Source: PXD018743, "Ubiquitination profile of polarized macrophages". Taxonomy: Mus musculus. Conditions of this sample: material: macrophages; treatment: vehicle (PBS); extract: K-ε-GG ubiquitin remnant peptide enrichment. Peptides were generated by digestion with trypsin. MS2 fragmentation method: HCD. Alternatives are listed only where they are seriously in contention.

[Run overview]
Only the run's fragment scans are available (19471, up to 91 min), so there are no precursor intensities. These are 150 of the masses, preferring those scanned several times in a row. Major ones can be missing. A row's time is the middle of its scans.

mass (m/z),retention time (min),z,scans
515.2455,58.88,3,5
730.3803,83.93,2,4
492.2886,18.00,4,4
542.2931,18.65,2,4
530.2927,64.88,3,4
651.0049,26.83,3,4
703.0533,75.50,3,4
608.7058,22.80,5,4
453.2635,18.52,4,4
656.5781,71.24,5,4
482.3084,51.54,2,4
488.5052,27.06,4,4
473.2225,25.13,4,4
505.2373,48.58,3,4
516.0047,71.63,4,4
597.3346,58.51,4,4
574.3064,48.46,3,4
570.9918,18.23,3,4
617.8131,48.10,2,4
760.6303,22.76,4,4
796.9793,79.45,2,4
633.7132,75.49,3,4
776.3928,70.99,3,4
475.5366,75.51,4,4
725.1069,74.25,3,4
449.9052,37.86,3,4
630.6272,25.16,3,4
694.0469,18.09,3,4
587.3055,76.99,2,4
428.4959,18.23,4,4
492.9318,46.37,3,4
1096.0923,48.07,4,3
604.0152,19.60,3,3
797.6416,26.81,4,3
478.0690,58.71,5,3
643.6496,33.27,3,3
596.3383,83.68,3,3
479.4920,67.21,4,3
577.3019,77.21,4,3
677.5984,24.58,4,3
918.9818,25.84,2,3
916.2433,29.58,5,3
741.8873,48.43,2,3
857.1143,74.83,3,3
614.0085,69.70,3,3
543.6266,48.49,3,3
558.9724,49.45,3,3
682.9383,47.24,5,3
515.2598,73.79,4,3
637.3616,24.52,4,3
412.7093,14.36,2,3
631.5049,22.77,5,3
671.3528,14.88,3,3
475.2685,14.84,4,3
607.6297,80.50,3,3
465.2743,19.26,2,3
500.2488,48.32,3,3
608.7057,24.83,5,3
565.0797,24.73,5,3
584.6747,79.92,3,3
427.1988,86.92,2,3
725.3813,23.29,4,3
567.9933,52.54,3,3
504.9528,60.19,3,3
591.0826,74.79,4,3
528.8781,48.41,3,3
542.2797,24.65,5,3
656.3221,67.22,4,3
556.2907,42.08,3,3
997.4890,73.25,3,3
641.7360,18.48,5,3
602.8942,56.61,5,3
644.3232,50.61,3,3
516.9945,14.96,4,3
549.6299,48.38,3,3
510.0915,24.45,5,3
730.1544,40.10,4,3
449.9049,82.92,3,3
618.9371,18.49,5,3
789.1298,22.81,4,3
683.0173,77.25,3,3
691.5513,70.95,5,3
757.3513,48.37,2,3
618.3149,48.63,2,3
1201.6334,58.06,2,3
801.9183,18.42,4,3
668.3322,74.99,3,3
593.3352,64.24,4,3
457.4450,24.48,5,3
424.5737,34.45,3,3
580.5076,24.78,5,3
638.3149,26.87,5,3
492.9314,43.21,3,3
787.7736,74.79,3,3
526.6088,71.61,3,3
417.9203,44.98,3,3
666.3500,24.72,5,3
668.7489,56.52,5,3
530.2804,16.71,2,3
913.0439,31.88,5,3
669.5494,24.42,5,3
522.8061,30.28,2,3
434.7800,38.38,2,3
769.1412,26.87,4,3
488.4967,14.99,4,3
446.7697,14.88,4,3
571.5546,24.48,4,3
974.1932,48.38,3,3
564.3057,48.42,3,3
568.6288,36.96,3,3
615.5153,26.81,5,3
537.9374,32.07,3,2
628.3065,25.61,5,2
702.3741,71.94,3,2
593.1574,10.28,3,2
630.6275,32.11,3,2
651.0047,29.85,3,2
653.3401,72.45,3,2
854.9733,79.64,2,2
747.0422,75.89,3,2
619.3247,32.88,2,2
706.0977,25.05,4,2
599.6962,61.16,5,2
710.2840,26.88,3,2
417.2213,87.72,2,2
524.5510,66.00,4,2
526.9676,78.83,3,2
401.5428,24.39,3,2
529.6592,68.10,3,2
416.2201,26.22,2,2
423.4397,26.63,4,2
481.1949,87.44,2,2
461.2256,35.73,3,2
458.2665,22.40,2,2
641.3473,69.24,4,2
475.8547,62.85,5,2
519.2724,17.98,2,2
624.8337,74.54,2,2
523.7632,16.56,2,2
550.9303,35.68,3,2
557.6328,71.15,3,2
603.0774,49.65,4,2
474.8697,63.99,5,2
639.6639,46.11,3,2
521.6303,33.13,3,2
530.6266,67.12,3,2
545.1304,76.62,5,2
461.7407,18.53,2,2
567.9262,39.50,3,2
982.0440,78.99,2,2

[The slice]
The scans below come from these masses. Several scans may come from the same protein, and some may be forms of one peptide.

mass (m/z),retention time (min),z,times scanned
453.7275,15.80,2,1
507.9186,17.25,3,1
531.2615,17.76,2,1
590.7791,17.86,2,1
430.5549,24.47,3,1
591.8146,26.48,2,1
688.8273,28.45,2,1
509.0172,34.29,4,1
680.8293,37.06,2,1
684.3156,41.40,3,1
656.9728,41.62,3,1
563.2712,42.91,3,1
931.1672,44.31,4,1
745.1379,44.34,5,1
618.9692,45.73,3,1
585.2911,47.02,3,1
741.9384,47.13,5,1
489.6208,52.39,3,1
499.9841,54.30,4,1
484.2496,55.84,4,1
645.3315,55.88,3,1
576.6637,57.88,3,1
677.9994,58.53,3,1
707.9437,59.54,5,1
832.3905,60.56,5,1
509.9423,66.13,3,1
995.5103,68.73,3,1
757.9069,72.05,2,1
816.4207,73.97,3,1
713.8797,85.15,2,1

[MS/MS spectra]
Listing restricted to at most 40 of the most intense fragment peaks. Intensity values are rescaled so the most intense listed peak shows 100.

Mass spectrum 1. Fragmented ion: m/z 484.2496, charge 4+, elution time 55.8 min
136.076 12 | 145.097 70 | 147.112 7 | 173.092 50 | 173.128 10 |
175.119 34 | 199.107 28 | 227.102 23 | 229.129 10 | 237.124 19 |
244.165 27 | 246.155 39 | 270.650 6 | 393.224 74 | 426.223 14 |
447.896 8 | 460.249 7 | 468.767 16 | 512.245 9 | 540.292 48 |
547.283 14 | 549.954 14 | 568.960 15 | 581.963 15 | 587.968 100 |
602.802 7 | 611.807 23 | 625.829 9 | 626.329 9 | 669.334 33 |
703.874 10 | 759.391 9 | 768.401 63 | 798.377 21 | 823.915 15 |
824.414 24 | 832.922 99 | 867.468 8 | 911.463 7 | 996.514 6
Peptide: ATPEERPK[GG]LEEFFAR
Match confidence: 0.99
Protein: Glucose-6-phosphate 1-dehydrogenase X (G6pdx, Q00612)
Matched peaks:
145.097 → a2
173.092 → b2
175.119 → y1
199.107 → int TP
227.102 → int PE
229.129 → y2-NH3
246.155 → y2
270.650 → y4++
393.224 → y3
512.245 → int PEER
540.292 → y4
587.968 → y13+++
625.829 → y9++
626.329 → y9++ isotope
669.334 → y5
703.874 → y10++
759.391 → y11-H2O++
768.401 → y11++
798.377 → y6
823.915 → y12-H2O++
824.414 → y12-NH3++
832.922 → y12++
911.463 → y7

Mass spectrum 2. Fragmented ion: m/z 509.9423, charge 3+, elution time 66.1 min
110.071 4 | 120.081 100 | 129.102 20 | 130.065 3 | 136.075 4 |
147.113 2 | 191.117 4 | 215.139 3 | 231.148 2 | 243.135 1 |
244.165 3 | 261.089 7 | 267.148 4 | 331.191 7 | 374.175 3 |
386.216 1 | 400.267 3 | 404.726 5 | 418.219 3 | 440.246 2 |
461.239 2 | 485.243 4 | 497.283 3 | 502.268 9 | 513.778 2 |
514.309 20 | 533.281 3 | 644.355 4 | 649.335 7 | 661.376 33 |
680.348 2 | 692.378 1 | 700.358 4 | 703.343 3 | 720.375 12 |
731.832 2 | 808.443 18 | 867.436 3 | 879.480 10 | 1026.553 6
Peptide: KMEIFAFFNRPK
Match confidence: 0.99
Protein: Raftlin (Rftn1, Q6A0D4)
Matched peaks:
120.081 → immonium F
129.102 → y1-H2O
147.113 → y1
215.139 → int EI-CO
243.135 → int EI
244.165 → y2
261.089 → int ME
331.191 → y5++
374.175 → int MEI
400.267 → y3
404.726 → y6++
418.219 → int FNR
440.246 → y7++
461.239 → int EIFA
485.243 → b4-NH3
497.283 → y4-NH3
502.268 → b4
513.778 → y8++
514.309 → y4
644.355 → y5-NH3
649.335 → b5
661.376 → y5
692.378 → a6
700.358 → y11++
703.343 → b6-NH3
720.375 → b6
808.443 → y6
867.436 → b7
879.480 → y7
1026.553 → y8

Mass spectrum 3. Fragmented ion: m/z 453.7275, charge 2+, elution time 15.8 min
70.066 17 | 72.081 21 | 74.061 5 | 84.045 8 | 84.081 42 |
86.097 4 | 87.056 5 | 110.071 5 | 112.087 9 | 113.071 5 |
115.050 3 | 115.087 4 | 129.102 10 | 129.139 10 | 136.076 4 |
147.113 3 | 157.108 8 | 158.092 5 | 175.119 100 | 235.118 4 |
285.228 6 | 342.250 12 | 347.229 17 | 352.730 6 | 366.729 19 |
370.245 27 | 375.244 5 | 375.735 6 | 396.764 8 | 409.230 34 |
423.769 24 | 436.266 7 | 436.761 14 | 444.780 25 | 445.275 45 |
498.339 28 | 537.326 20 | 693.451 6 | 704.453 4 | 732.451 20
Peptide: not identified

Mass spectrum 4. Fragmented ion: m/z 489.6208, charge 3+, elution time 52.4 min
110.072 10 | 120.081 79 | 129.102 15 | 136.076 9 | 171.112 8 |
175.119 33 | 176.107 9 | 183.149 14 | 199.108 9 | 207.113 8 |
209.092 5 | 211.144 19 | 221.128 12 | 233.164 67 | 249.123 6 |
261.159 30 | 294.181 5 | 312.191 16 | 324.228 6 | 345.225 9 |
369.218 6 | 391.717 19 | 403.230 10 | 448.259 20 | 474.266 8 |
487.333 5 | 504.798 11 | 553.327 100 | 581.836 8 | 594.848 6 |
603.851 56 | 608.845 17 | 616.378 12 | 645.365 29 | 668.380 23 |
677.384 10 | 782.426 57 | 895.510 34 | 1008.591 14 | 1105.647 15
Peptide: IFTPLLHK[GG]IDR
Match confidence: 0.99
Protein: Glucose-6-phosphate 1-dehydrogenase X (G6pdx, Q00612)
Matched peaks:
110.072 → immonium H
120.081 → immonium F
171.112 → int TP-CO
175.119 → y1
183.149 → int PL-CO
199.108 → int TP
211.144 → int PL
221.128 → int FT-CO
233.164 → a2
249.123 → int FT
261.159 → b2
294.181 → int TPL-H2O
312.191 → int TPL
324.228 → int PLL
369.218 → y8+++
391.717 → y5++
403.230 → y3
448.259 → y6++
504.798 → y7++
553.327 → y8++
594.848 → y9-H2O++
603.851 → y9++
645.365 → y4
668.380 → y10-H2O++
677.384 → y10++
782.426 → y5
895.510 → y6
1008.591 → y7
1105.647 → y8

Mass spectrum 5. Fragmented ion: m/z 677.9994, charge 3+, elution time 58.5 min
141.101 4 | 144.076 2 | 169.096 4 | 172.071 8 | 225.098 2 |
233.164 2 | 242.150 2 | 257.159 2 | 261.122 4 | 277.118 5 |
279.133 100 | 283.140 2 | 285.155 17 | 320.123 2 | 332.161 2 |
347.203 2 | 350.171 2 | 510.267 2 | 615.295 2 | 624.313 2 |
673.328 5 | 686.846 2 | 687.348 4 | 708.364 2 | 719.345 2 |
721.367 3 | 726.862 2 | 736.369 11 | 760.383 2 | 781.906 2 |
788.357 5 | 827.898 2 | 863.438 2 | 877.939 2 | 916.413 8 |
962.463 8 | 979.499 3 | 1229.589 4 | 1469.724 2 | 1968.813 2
Peptide: GDFELQIAK[GG]QDYYTAR
Match confidence: 0.90
Protein: HAUS augmin-like complex subunit 3 (Haus3, Q8QZX2)
Matched peaks:
320.123 → b3
347.203 → y3
510.267 → y4
615.295 → y9++
673.328 → y5
726.862 → y11-H2O++
788.357 → y6
916.413 → y7
1229.589 → y9

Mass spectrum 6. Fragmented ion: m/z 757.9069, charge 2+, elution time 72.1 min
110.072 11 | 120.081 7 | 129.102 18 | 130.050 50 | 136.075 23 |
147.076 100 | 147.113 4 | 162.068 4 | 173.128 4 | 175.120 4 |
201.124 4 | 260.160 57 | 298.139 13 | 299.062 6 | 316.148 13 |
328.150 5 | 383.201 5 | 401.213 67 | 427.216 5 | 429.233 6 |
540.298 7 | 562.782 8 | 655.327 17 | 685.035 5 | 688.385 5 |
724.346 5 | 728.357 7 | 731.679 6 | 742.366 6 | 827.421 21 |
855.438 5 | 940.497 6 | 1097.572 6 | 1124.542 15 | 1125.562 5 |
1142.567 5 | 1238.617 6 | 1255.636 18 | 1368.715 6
Peptide: SAK[GG]PETVIDSLLQ
Match confidence: 0.99
Protein: Kinesin-like protein KIF3A (Kif3a, P28741)
Matched peaks:
130.050 → y1-NH3
147.076 → y1
173.128 → int TV-CO
201.124 → int TV
260.160 → y2
298.139 → int IDS-H2O
316.148 → int IDS
328.150 → int PET
383.201 → b3-H2O
401.213 → b3
427.216 → int PETV
429.233 → int TVID
540.298 → int PETVI
562.782 → b10-H2O++
655.327 → int PETVID
688.385 → y6
728.357 → b6
827.421 → b7
940.497 → b8
1097.572 → y10-NH3
1124.542 → b10-H2O
1142.567 → b10
1238.617 → b11-NH3
1255.636 → b11
1368.715 → b12

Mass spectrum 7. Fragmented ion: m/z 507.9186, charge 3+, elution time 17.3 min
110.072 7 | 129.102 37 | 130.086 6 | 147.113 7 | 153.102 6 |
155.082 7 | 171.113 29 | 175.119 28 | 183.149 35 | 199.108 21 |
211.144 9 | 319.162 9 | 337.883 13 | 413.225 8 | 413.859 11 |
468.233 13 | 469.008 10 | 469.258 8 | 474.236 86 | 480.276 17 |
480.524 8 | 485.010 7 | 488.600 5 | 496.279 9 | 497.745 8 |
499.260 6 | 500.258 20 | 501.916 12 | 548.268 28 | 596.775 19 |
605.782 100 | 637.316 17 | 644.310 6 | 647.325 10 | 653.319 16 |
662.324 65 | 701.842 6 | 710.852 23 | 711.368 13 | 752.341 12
Peptide: TPIDTK[GG]DHSTHR
Match confidence: 0.99
Protein: HAUS augmin-like complex subunit 3 (Haus3, Q8QZX2)
Matched peaks:
110.072 → immonium H
171.113 → a2
175.119 → y1
183.149 → int PI-CO
199.108 → b2
211.144 → int PI
319.162 → y5++
413.225 → y3
474.236 → y11+++
497.745 → y7++
500.258 → y4
501.916 → prec-H2O+++
548.268 → y8++
605.782 → b10++
637.316 → y5
653.319 → y10-H2O++
662.324 → y10++
701.842 → y11-H2O++
710.852 → y11++
752.341 → y6

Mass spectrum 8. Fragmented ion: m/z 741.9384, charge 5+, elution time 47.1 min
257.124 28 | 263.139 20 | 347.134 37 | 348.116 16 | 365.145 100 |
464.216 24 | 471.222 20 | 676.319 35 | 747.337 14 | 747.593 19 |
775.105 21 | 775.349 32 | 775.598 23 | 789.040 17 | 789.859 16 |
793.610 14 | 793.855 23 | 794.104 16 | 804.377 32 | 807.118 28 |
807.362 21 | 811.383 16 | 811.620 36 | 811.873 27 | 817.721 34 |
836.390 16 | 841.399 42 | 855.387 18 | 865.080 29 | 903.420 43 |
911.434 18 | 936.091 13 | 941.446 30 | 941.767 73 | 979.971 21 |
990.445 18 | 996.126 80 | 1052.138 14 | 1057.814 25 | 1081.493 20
Peptide: NSYVAGQYDDAASYK[GG]HLNSHMNALHQGMQANR
Match confidence: 0.90
Protein: Glucose-6-phosphate 1-dehydrogenase X (G6pdx, Q00612)
Matched peaks:
257.124 → int AGQ
263.139 → int YV
347.134 → b3-H2O
348.116 → b3-NH3
365.145 → b3
464.216 → b4
471.222 → y8++
676.319 → y6
804.377 → y7
817.721 → y20+++
841.399 → y21+++
865.080 → y22+++
903.420 → y23+++
911.434 → y16++
941.446 → y8
941.767 → y24+++
979.971 → y17++
990.445 → b17-H2O++
996.126 → y25+++
1057.814 → y27+++
1081.493 → y28+++

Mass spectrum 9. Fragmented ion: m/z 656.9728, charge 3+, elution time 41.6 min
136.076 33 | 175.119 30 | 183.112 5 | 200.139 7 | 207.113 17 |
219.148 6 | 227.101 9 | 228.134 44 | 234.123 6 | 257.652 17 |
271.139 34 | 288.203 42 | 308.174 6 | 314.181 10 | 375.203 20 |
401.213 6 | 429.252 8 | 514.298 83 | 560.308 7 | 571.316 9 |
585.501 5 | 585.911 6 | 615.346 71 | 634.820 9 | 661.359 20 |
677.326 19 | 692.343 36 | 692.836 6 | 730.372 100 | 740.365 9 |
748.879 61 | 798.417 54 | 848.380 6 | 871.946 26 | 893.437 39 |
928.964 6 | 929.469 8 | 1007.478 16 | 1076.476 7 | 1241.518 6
Peptide: AK[GG]SFEGNNNYDTPELR
Match confidence: 0.99
Protein: Neuropilin-1 (Nrp1, P97333)
Matched peaks:
136.076 → immonium Y
175.119 → y1
227.101 → int PE
257.652 → y4++
288.203 → y2
308.174 → y5++
314.181 → b2
401.213 → b3
514.298 → y4
615.346 → y5
677.326 → b5
730.372 → y6
848.380 → b7
893.437 → y7
1007.478 → y8
1076.476 → b9

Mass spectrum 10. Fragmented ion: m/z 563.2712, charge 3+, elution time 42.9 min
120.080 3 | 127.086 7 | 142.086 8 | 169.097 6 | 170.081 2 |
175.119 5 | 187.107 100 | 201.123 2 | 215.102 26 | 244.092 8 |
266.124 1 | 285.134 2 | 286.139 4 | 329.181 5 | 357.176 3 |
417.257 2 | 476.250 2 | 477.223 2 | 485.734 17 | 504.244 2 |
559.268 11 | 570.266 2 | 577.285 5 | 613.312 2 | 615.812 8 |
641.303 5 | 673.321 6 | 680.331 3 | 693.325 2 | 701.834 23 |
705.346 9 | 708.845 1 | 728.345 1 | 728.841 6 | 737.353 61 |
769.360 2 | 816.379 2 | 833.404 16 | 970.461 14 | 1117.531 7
Peptide: DVAGDIFHQQC[Carbamidomethyl]K[GG]R
Match confidence: 0.99
Protein: Glucose-6-phosphate 1-dehydrogenase X (G6pdx, Q00612)
Matched peaks:
120.080 → immonium F
175.119 → y1
187.107 → a2
215.102 → b2
244.092 → int AGD
266.124 → int HQ
285.134 → int FH
286.139 → b3
357.176 → int AGDI
417.257 → y2
477.223 → y6-NH3++
485.734 → y6++
559.268 → y7++
577.285 → y3
615.812 → y8++
673.321 → y9++
693.325 → y10-NH3++
701.834 → y10++
705.346 → y4
728.345 → y11-H2O++
728.841 → y11-NH3++
737.353 → y11++
816.379 → y5-NH3
833.404 → y5
970.461 → y6
1117.531 → y7

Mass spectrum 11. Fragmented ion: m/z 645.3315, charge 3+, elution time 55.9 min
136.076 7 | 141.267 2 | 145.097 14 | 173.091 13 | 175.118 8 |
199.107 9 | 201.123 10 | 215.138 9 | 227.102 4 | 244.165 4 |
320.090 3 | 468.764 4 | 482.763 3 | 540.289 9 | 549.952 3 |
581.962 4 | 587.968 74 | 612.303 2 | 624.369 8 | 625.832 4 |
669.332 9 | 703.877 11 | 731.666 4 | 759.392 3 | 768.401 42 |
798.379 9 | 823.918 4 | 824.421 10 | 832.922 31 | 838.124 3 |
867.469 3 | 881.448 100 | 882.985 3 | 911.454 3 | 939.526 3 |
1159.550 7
The same neutral mass as scan 1, in a different charge state and at about the same time. The peaks in common include scan 1's y5, y6, y7, y9++, y10++, y11++, y12++ and y13+++.
Peptide: ATPEERPK[GG]LEEFFAR
Match confidence: 0.99
Protein: Glucose-6-phosphate 1-dehydrogenase X (G6pdx, Q00612)
Matched peaks:
145.097 → a2
173.091 → b2
175.118 → y1
199.107 → int TP
227.102 → int PE
540.289 → y4
587.968 → y13+++
625.832 → y9++
669.332 → y5
703.877 → y10++
759.392 → y11-H2O++
768.401 → y11++
798.379 → y6
823.918 → y12-H2O++
832.922 → y12++
881.448 → y13++
911.454 → y7

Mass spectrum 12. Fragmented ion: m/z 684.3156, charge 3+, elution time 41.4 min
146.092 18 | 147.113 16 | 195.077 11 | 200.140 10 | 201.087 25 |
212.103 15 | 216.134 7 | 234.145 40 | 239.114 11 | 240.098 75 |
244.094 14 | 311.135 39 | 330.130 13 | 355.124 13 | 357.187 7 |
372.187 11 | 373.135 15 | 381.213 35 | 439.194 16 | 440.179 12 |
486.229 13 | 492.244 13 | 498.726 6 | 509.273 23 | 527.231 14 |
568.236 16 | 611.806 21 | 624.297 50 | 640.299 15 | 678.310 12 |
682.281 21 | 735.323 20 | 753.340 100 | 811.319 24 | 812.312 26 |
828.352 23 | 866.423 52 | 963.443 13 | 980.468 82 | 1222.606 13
Peptide: QQAEENEK[GG]NLEDQFSK
Match confidence: 0.99
Protein: Raftlin (Rftn1, Q6A0D4)
Matched peaks:
147.113 → y1
201.087 → int AE
216.134 → y2-H2O
234.145 → y2
239.114 → b2-H2O
240.098 → b2-NH3
244.094 → int EN
311.135 → b3-NH3
330.130 → int AEE
355.124 → int EEN-H2O
357.187 → int K[GG]N
372.187 → int EK[GG]
373.135 → int EEN
381.213 → y3
439.194 → b4-H2O
440.179 → b4-NH3
486.229 → int NEK[GG]
492.244 → y4-NH3
509.273 → y4
527.231 → b8-H2O++
568.236 → b5-H2O
611.806 → y9++
624.297 → y5
678.310 → prec-H2O+++
682.281 → b6-H2O
735.323 → y6-H2O
753.340 → y6
811.319 → b7-H2O
812.312 → b7-NH3
866.423 → y7
963.443 → y8-NH3
980.468 → y8
1222.606 → y9

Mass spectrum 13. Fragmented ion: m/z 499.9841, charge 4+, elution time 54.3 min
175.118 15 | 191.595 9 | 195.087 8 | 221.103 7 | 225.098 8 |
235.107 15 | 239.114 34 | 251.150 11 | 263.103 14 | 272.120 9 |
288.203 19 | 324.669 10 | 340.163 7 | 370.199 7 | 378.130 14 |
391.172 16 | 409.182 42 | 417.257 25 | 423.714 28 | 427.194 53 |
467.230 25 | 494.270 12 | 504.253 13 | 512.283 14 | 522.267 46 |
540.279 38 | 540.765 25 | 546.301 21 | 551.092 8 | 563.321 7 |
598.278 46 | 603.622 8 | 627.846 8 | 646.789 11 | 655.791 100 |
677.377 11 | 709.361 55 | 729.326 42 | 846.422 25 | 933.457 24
Peptide: HTTSIFDDFSHYEK[GG]R
Match confidence: 0.99
Protein: YTH domain-containing family protein 1 (Ythdf1, P59326) (or a close relative)
Matched peaks:
175.118 → y1
221.103 → b2-H2O
225.098 → int SH
235.107 → int FS
239.114 → b2
263.103 → int FD
340.163 → b3
378.130 → int FDD
409.182 → b4-H2O
417.257 → y2
423.714 → y5++
427.194 → b4
467.230 → y6++
512.283 → a5
522.267 → b5-H2O
540.279 → b5
540.765 → y7++
546.301 → y3
598.278 → y8++
646.789 → y9-H2O++
655.791 → y9++
709.361 → y4
729.326 → y10++
846.422 → y5
933.457 → y6

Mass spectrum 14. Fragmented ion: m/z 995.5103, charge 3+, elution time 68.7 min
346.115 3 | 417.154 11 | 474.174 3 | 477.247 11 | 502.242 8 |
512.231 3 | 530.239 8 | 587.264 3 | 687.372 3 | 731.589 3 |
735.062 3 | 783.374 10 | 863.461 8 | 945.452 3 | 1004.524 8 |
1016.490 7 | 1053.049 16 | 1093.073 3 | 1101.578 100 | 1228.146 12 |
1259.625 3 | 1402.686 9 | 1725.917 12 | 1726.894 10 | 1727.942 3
Peptide: GC[Carbamidomethyl]GAALGPVPPPGQPLLGSK[GG]AEEALEAAGR
Match confidence: 0.90
Protein: Armadillo repeat-containing protein 5 (Armc5, Q5EBP3)
Matched peaks:
346.115 → b4
417.154 → b5
477.247 → int PPPGQ
502.242 → a6
512.231 → b6-H2O
530.239 → b6
587.264 → b7
687.372 → y7
783.374 → b9
863.461 → y16++
945.452 → y9
1004.524 → y19++
1016.490 → y10
1053.049 → y20++
1093.073 → y21-NH3++
1101.578 → y21++
1228.146 → y24++
1259.625 → b14
1402.686 → y13
1725.917 → y16
1726.894 → b19

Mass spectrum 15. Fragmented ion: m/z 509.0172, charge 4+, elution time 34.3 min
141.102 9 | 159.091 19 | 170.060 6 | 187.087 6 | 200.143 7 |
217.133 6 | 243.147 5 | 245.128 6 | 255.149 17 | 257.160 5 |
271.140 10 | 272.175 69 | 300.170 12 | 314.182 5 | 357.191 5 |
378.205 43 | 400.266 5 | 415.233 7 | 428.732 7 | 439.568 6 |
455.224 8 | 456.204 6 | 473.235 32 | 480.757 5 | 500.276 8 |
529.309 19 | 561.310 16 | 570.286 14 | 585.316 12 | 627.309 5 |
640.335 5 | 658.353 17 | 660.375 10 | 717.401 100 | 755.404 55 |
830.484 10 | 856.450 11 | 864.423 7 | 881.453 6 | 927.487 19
Peptide: KQSEPFFK[GG]ATPEERPK
Match confidence: 0.99
Protein: Glucose-6-phosphate 1-dehydrogenase X (G6pdx, Q00612) (or a close relative)
Matched peaks:
217.133 → int PF-CO
245.128 → int PF
257.160 → b2
314.182 → int K[GG]A
378.205 → y6++
400.266 → y3
428.732 → y7++
439.568 → y10+++
455.224 → b4-H2O
456.204 → b4-NH3
473.235 → b4
529.309 → y4
570.286 → b5
585.316 → y9++
640.335 → y5-H2O
658.353 → y5
755.404 → y6
856.450 → y7
864.423 → b7
927.487 → y8

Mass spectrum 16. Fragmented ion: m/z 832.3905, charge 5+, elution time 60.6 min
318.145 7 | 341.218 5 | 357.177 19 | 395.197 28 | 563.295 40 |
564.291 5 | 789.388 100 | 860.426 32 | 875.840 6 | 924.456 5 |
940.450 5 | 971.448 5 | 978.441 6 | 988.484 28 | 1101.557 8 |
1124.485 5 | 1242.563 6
Peptide: IENPGYLTSPGYPHSYHPSEK[GG]C[Carbamidomethyl]EWLIQAPEPYQR
Match confidence: 0.60
Not ruled out: another sequence or form, 0.40
Protein: Neuropilin-1 (Nrp1, P97333), if the peptide is right
Matched peaks:
318.145 → int PGY
357.177 → b3
395.197 → y6++
563.295 → y4
789.388 → y6
860.426 → y7
988.484 → y8

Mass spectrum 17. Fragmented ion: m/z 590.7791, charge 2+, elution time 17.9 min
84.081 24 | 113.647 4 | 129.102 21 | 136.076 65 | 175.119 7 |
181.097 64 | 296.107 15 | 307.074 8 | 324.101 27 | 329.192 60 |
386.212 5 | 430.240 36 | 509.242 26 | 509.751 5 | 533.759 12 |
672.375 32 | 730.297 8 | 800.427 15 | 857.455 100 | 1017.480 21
Peptide: YC[Carbamidomethyl]GQK[GG]TPGR
Match confidence: 0.99
Protein: Neuropilin-1 (Nrp1, P97333)
Matched peaks:
136.076 → immonium Y
175.119 → y1
296.107 → a2
324.101 → b2
329.192 → y3
430.240 → y4
509.242 → y8++
672.375 → y5
800.427 → y6
857.455 → y7
1017.480 → y8

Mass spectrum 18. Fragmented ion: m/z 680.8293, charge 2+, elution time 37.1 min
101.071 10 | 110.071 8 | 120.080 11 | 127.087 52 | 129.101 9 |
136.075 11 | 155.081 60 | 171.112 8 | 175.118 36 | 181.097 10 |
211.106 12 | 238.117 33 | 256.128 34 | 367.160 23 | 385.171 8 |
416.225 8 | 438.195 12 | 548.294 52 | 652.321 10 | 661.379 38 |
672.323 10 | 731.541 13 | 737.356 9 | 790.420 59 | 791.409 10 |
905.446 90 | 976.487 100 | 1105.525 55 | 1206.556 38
Peptide: GPTEADELMK[GG]R
Match confidence: 0.99
Protein: Glucose-6-phosphate 1-dehydrogenase X (G6pdx, Q00612)
Matched peaks:
127.087 → a2
155.081 → b2
175.118 → y1
238.117 → b3-H2O
256.128 → b3
367.160 → b4-H2O
385.171 → b4
438.195 → b5-H2O
548.294 → y3
652.321 → y10++
661.379 → y4
790.420 → y5
905.446 → y6
976.487 → y7
1105.525 → y8

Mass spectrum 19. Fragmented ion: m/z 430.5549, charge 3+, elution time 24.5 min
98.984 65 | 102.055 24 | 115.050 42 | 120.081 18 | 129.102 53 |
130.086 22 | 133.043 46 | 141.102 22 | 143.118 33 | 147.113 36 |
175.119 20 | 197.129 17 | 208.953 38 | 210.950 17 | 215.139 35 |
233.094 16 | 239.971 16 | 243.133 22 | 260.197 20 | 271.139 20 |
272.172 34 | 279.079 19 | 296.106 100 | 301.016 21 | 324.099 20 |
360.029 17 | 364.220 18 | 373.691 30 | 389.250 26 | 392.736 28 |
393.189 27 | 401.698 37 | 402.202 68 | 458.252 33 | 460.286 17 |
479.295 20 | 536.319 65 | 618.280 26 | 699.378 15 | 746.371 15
Peptide: LEMEQAQK[GG]AK
Match confidence: 0.40
Not ruled out: another sequence or form, 0.60
Protein: ER membrane protein complex subunit 10 (Emc10, Q3TAS6), if the peptide is right
Matched peaks:
102.055 → immonium E
129.102 → y1-H2O
130.086 → y1-NH3
147.113 → y1
215.139 → a2
243.133 → b2
460.286 → y3

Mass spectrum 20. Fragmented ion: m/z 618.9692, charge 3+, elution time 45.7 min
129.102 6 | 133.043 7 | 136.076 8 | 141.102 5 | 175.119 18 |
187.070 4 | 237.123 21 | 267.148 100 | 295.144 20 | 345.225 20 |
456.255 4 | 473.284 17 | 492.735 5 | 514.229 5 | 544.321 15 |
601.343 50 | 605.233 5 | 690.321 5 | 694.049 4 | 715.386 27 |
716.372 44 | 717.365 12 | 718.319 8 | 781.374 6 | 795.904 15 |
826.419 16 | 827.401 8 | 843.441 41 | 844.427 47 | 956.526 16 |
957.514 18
Peptide: FFSDC[Carbamidomethyl]K[GG]IQNGAQGIR
Match confidence: 0.99
Protein: Heterogeneous nuclear ribonucleoprotein H (Hnrnph1, O35737)
Matched peaks:
133.043 → immonium C(cam)
175.119 → y1
267.148 → a2
295.144 → b2
345.225 → y3
456.255 → y4-NH3
473.284 → y4
544.321 → y5
601.343 → y6
605.233 → int SDC[Carbamidomethyl]K[GG]
715.386 → y7
826.419 → y8-NH3
843.441 → y8
956.526 → y9

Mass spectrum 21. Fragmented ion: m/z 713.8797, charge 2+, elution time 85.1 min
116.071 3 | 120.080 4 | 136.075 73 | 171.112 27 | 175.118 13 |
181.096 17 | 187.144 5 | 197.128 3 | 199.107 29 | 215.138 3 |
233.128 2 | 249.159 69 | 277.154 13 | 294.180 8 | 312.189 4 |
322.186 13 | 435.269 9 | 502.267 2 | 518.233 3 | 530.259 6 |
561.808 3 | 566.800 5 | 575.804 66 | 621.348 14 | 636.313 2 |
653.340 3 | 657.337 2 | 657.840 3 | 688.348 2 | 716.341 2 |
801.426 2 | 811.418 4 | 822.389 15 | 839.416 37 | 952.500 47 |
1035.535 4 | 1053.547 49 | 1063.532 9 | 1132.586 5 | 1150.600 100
Peptide: IYPTIW[Dioxidation]WLFR
Match confidence: 0.45
Not ruled out: IYPTIWW[Dioxidation]LFR, 0.45
Protein: Glucose-6-phosphate 1-dehydrogenase X (G6pdx, Q00612) (or a close relative)
Matched peaks (best match):
120.080 → immonium F
136.075 → immonium Y
171.112 → int PT-CO
175.118 → y1
181.096 → int PT-H2O
187.144 → int TI-CO
197.128 → int TI-H2O
199.107 → int PT
215.138 → int TI
249.159 → a2
277.154 → b2
294.180 → int PTI-H2O
312.189 → int PTI
322.186 → y2
435.269 → y3
530.259 → int PTIW[Dioxidation]
566.800 → y8-H2O++
575.804 → y8++
621.348 → y4
657.337 → y9++
657.840 → y9++ isotope
716.341 → int PTIW[Dioxidation]W
822.389 → y5-NH3
839.416 → y5
952.500 → y6
1035.535 → y7-H2O
1053.547 → y7
1132.586 → y8-H2O
1150.600 → y8

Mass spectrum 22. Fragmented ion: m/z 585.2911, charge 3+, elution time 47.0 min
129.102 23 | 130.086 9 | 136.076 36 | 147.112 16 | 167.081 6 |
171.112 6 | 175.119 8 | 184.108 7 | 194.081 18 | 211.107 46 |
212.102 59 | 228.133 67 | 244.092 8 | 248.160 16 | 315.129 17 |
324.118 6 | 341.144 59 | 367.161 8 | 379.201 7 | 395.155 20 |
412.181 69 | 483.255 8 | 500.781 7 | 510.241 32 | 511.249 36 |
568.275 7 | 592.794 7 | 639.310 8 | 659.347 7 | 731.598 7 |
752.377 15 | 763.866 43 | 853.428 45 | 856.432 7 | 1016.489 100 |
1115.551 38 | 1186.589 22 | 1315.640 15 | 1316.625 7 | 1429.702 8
Peptide: VQPNEAVYTK[GG]MMTK
Match confidence: 0.99
Protein: Glucose-6-phosphate 1-dehydrogenase X (G6pdx, Q00612)
Matched peaks:
129.102 → y1-H2O
130.086 → y1-NH3
136.076 → immonium Y
147.112 → y1
171.112 → int AV
184.108 → int PN-CO
211.107 → b2-NH3
212.102 → int PN
228.133 → b2
244.092 → int NE
248.160 → y2
315.129 → int NEA
341.144 → int PNE
379.201 → y3
412.181 → int PNEA
510.241 → y4
511.249 → int PNEAV
568.275 → b5
639.310 → b6
752.377 → y5
763.866 → y12++
853.428 → y6
1016.489 → y7
1115.551 → y8
1186.589 → y9
1315.640 → y10

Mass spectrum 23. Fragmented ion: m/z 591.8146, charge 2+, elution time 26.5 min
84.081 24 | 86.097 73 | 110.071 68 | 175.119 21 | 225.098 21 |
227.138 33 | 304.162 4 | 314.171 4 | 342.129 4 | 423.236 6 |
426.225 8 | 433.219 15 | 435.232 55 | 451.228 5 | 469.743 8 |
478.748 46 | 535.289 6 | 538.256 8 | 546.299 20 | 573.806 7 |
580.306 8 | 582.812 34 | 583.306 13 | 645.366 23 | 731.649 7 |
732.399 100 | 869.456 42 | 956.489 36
Peptide: [Acetyl]-ALSHSVK[GG]ER
Match confidence: 0.99
Protein: U7 snRNA-associated Sm-like protein LSm10 (Lsm10, Q8QZX5)
Matched peaks:
86.097 → immonium L/I
110.071 → immonium H
175.119 → y1
225.098 → int SH
227.138 → b2
304.162 → y2
314.171 → b3
423.236 → a4
426.225 → y6-H2O++
433.219 → b4-H2O
435.232 → y6++
451.228 → b4
469.743 → y7-H2O++
478.748 → y7++
535.289 → y8++
538.256 → b5
546.299 → y3
582.812 → prec-H2O++
583.306 → prec-NH3++
645.366 → y4
732.399 → y5
869.456 → y6
956.489 → y7

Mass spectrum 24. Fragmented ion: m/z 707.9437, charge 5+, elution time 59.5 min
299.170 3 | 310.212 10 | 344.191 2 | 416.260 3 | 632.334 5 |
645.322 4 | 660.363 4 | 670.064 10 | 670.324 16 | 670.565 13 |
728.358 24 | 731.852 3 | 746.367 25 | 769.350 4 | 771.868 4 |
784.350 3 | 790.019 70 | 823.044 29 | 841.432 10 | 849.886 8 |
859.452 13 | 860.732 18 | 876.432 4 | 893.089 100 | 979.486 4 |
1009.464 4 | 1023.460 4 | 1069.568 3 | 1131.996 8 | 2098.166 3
Peptide: TK[GG]TEATIPLVPGRDEDFVGRDDFDDTDQLR
Match confidence: 0.90
Protein: NEDD4 family-interacting protein 1 (Ndfip1, Q8R0W6)
Matched peaks:
310.212 → int PLV
344.191 → b2
416.260 → y3
632.334 → y5
645.322 → b5
728.358 → b6-H2O
746.367 → b6
790.019 → y20+++
823.044 → y21+++
841.432 → b7-H2O
849.886 → y14++
859.452 → b7
860.732 → y22+++
893.089 → y23+++
1009.464 → y8
1069.568 → b9

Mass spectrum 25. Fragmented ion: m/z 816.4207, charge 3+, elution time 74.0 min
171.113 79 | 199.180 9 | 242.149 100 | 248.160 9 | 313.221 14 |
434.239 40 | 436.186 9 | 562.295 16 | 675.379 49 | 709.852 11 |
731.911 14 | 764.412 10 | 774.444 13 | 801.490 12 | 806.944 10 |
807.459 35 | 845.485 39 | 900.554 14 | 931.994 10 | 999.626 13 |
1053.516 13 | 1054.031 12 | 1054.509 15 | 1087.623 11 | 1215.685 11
Peptide: LGAVDESLSEETQK[GG]AVLQWTK at M+1
Match confidence: 0.99
Protein: ERO1-like protein alpha (Ero1a, Q8R180)
Matched peaks:
171.113 → b2
242.149 → b3
248.160 → y2
434.239 → y3
562.295 → y4
675.379 → y5
774.444 → y6
845.485 → y7
1053.516 → y17++
1087.623 → y8
1215.685 → y9

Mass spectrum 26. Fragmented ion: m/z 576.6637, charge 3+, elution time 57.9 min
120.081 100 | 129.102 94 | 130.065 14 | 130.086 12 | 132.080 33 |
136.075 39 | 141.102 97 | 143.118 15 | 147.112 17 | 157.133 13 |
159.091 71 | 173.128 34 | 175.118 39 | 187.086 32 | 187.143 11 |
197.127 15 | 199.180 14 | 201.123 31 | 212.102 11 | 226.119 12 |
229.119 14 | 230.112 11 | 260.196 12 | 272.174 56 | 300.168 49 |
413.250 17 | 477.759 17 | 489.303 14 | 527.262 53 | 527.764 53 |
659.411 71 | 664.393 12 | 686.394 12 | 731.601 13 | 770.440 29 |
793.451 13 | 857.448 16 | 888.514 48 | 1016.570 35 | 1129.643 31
Peptide: LWGK[GG]LQTQGLGTALK
Match confidence: 0.99
Protein: ERO1-like protein alpha (Ero1a, Q8R180) (or a close relative)
Matched peaks:
129.102 → y1-H2O
130.086 → y1-NH3
147.112 → y1
159.091 → immonium W
212.102 → int GTA-H2O
230.112 → int GTA
260.196 → y2
272.174 → a2
300.168 → b2
413.250 → int GK[GG]L
489.303 → y5
659.411 → y7
686.394 → y12++
770.440 → y8-NH3
888.514 → y9
1016.570 → y10
1129.643 → y11

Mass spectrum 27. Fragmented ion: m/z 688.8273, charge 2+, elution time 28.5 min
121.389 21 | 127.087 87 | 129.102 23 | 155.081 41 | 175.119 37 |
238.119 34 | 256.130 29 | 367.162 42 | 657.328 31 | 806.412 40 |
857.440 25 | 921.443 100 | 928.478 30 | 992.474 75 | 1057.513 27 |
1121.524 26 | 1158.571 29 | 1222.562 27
Compared with scan 18, the neutral mass is about 16.00 Da heavier. Recurring here: that scan's b2, b3 and y1. Shifted by that mass: that scan's y5 to 806.412, y6 to 921.443, y7 to 992.474, y8 to 1121.524.
Peptide: GPTEADELM[Oxidation]K[GG]R
Match confidence: 0.99
Protein: Glucose-6-phosphate 1-dehydrogenase X (G6pdx, Q00612)
Matched peaks:
127.087 → a2
155.081 → b2
175.119 → y1
238.119 → b3-H2O
256.130 → b3
367.162 → b4-H2O
806.412 → y5
857.440 → y6-CH4SO
921.443 → y6
928.478 → y7-CH4SO
992.474 → y7
1121.524 → y8
1158.571 → y9-CH4SO
1222.562 → y9

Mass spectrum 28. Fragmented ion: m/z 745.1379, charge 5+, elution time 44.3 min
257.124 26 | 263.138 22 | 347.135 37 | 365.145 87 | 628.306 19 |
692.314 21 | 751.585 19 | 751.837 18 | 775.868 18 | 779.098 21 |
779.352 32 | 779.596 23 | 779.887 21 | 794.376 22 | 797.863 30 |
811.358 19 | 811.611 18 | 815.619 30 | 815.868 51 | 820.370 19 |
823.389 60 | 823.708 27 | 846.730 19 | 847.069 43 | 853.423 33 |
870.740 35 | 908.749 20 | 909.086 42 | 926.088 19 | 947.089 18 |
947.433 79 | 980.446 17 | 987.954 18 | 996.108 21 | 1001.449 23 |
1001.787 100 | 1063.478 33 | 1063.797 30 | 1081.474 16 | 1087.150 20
Compared with scan 8, this peptide measures about 16.00 Da heavier. Shared peaks include that scan's b3. Shifted by that mass, divided by the ion's charge: scan 8's y6 to 692.314, y7 to 820.370, y17++ to 987.954, y21+++ to 846.730, y23+++ to 908.749.
Peptide: NSYVAGQYDDAASYK[GG]HLNSHMNALHQGM[Oxidation]QANR
Match confidence: 0.90
Protein: Glucose-6-phosphate 1-dehydrogenase X (G6pdx, Q00612)
Matched peaks:
257.124 → int AGQ
347.135 → b3-H2O
365.145 → b3
628.306 → y11++
692.314 → y6
779.352 → b20+++
820.370 → y7
846.730 → y21+++
847.069 → y21+++ isotope
908.749 → y23+++
909.086 → y23+++ isotope
947.089 → y24+++
987.954 → y17++
1001.449 → y25+++

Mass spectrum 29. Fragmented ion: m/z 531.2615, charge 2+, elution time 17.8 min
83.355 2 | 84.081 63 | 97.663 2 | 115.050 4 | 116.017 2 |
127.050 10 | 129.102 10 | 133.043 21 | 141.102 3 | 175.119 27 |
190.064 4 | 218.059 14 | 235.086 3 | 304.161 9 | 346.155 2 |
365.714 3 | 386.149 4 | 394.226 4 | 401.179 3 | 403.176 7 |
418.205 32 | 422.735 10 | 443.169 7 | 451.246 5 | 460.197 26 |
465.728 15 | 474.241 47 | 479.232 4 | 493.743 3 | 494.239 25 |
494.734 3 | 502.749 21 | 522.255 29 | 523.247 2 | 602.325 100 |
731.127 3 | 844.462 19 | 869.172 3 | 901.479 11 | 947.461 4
Peptide: C[Carbamidomethyl]GK[GG]ALNER
Match confidence: 0.99
Protein: Glucose-6-phosphate 1-dehydrogenase X (G6pdx, Q00612) (or a close relative)
Matched peaks:
133.043 → a1
175.119 → y1
190.064 → a2
218.059 → b2
304.161 → y2
401.179 → y3-NH3
418.205 → y3
422.735 → y6++
443.169 → b3-NH3
451.246 → y7++
460.197 → b3
522.255 → prec-H2O++
602.325 → y5
844.462 → y6
901.479 → y7

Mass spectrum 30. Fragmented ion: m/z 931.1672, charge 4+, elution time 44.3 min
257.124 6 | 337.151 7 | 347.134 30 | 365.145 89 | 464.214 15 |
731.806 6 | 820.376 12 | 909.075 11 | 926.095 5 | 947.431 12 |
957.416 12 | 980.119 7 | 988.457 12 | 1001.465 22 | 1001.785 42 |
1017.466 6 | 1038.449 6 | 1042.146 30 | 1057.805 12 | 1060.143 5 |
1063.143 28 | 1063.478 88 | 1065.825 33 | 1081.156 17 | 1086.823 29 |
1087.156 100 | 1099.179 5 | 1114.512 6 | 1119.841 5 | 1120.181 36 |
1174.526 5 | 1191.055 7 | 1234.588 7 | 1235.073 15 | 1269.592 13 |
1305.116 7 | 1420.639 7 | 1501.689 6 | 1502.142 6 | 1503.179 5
Compared with scan 8, the neutral mass is about 15.98 Da heavier. The peaks in common include scan 8's b3 and b4. Moved by the same mass, divided by the ion's charge: scan 8's y7 to 820.376, y27+++ to 1063.143, y28+++ to 1086.823.
Peptide: NSYVAGQYDDAASYK[GG]HLNSHMNALHQGM[Oxidation]QANR
Match confidence: 0.90
Protein: Glucose-6-phosphate 1-dehydrogenase X (G6pdx, Q00612)
Matched peaks:
257.124 → int AGQ
337.151 → a3
347.134 → b3-H2O
365.145 → b3
464.214 → b4
820.376 → y7
1063.143 → y27+++
1063.478 → y27+++ isotope
1086.823 → y28+++
1087.156 → y28+++ isotope
1119.841 → y29+++
1269.592 → y21++
1305.116 → y22++
1501.689 → y25++

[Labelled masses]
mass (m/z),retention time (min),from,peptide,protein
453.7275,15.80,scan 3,no label,-
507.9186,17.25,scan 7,TPIDTK[GG]DHSTHR,Haus3
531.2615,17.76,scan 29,C[Carbamidomethyl]GK[GG]ALNER,G6pdx (or a close relative)
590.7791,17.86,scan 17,YC[Carbamidomethyl]GQK[GG]TPGR,Nrp1
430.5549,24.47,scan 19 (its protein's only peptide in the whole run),LEMEQAQK[GG]AK (only a guess),"Emc10, if the peptide is right (rests on one peptide)"
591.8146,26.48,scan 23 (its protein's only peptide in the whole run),[Acetyl]-ALSHSVK[GG]ER,Lsm10 (rests on one peptide)
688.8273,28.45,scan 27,GPTEADELM[Oxidation]K[GG]R,G6pdx
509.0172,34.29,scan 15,KQSEPFFK[GG]ATPEERPK,G6pdx (or a close relative)
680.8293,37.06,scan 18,GPTEADELMK[GG]R,G6pdx
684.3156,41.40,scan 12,QQAEENEK[GG]NLEDQFSK,Rftn1
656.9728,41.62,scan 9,AK[GG]SFEGNNNYDTPELR,Nrp1
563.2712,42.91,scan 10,DVAGDIFHQQC[Carbamidomethyl]K[GG]R,G6pdx
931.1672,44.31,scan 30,NSYVAGQYDDAASYK[GG]HLNSHMNALHQGM[Oxidation]QANR,G6pdx
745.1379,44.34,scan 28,NSYVAGQYDDAASYK[GG]HLNSHMNALHQGM[Oxidation]QANR,G6pdx
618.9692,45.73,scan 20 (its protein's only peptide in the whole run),FFSDC[Carbamidomethyl]K[GG]IQNGAQGIR,Hnrnph1 (rests on one peptide)
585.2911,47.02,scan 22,VQPNEAVYTK[GG]MMTK,G6pdx
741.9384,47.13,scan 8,NSYVAGQYDDAASYK[GG]HLNSHMNALHQGMQANR,G6pdx
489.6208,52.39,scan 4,IFTPLLHK[GG]IDR,G6pdx
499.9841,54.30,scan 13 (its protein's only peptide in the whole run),HTTSIFDDFSHYEK[GG]R,Ythdf1 (or a close relative) (rests on one peptide)
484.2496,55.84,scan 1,ATPEERPK[GG]LEEFFAR,G6pdx
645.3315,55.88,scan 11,ATPEERPK[GG]LEEFFAR,G6pdx
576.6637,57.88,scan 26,LWGK[GG]LQTQGLGTALK,Ero1a (or a close relative)
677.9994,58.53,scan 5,GDFELQIAK[GG]QDYYTAR,Haus3
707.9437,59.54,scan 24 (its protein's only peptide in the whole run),TK[GG]TEATIPLVPGRDEDFVGRDDFDDTDQLR,Ndfip1 (rests on one peptide)
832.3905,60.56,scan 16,IENPGYLTSPGYPHSYHPSEK[GG]C[Carbamidomethyl]EWLIQAPEPYQR (uncertain),"Nrp1, if the peptide is right"
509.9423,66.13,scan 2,KMEIFAFFNRPK,Rftn1
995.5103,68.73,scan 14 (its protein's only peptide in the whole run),GC[Carbamidomethyl]GAALGPVPPPGQPLLGSK[GG]AEEALEAAGR,Armc5 (rests on one peptide)
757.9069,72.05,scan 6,SAK[GG]PETVIDSLLQ,Kif3a
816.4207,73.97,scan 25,LGAVDESLSEETQK[GG]AVLQWTK at M+1,Ero1a
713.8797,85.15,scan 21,IYPTIW[Dioxidation]WLFR (site uncertain),G6pdx (or a close relative)

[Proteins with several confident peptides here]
- Scans 1, 4, 8, 10, 11, 15, 18, 21, 22, 27, 28, 29 and 30: 9 peptides of Glucose-6-phosphate 1-dehydrogenase X (G6pdx, Q00612). These scans cover residues 48-57, 82-136, 358-365, 375-387, 394-407, 464-474 and 488-498 of its 515 residues. 3 of the peptides could also come from a close relative.
- Scans 2 and 12: 2 peptides of Raftlin (Rftn1, Q6A0D4). These scans cover residues 278-289 and 474-489 of its 554 residues.
- Scans 5 and 7: 2 peptides of HAUS augmin-like complex subunit 3 (Haus3, Q8QZX2). These scans cover residues 354-369 and 439-450 of its 570 residues.
- Scans 9 and 17: 2 peptides of Neuropilin-1 (Nrp1, P97333). These scans cover residues 227-235 and 537-552 of its 923 residues. Scan 16 may belong here too.
- Scans 25 and 26: 2 peptides of ERO1-like protein alpha (Ero1a, Q8R180). These scans cover residues 136-156 and 395-409 of its 464 residues. 1 of the peptides could also come from a close relative.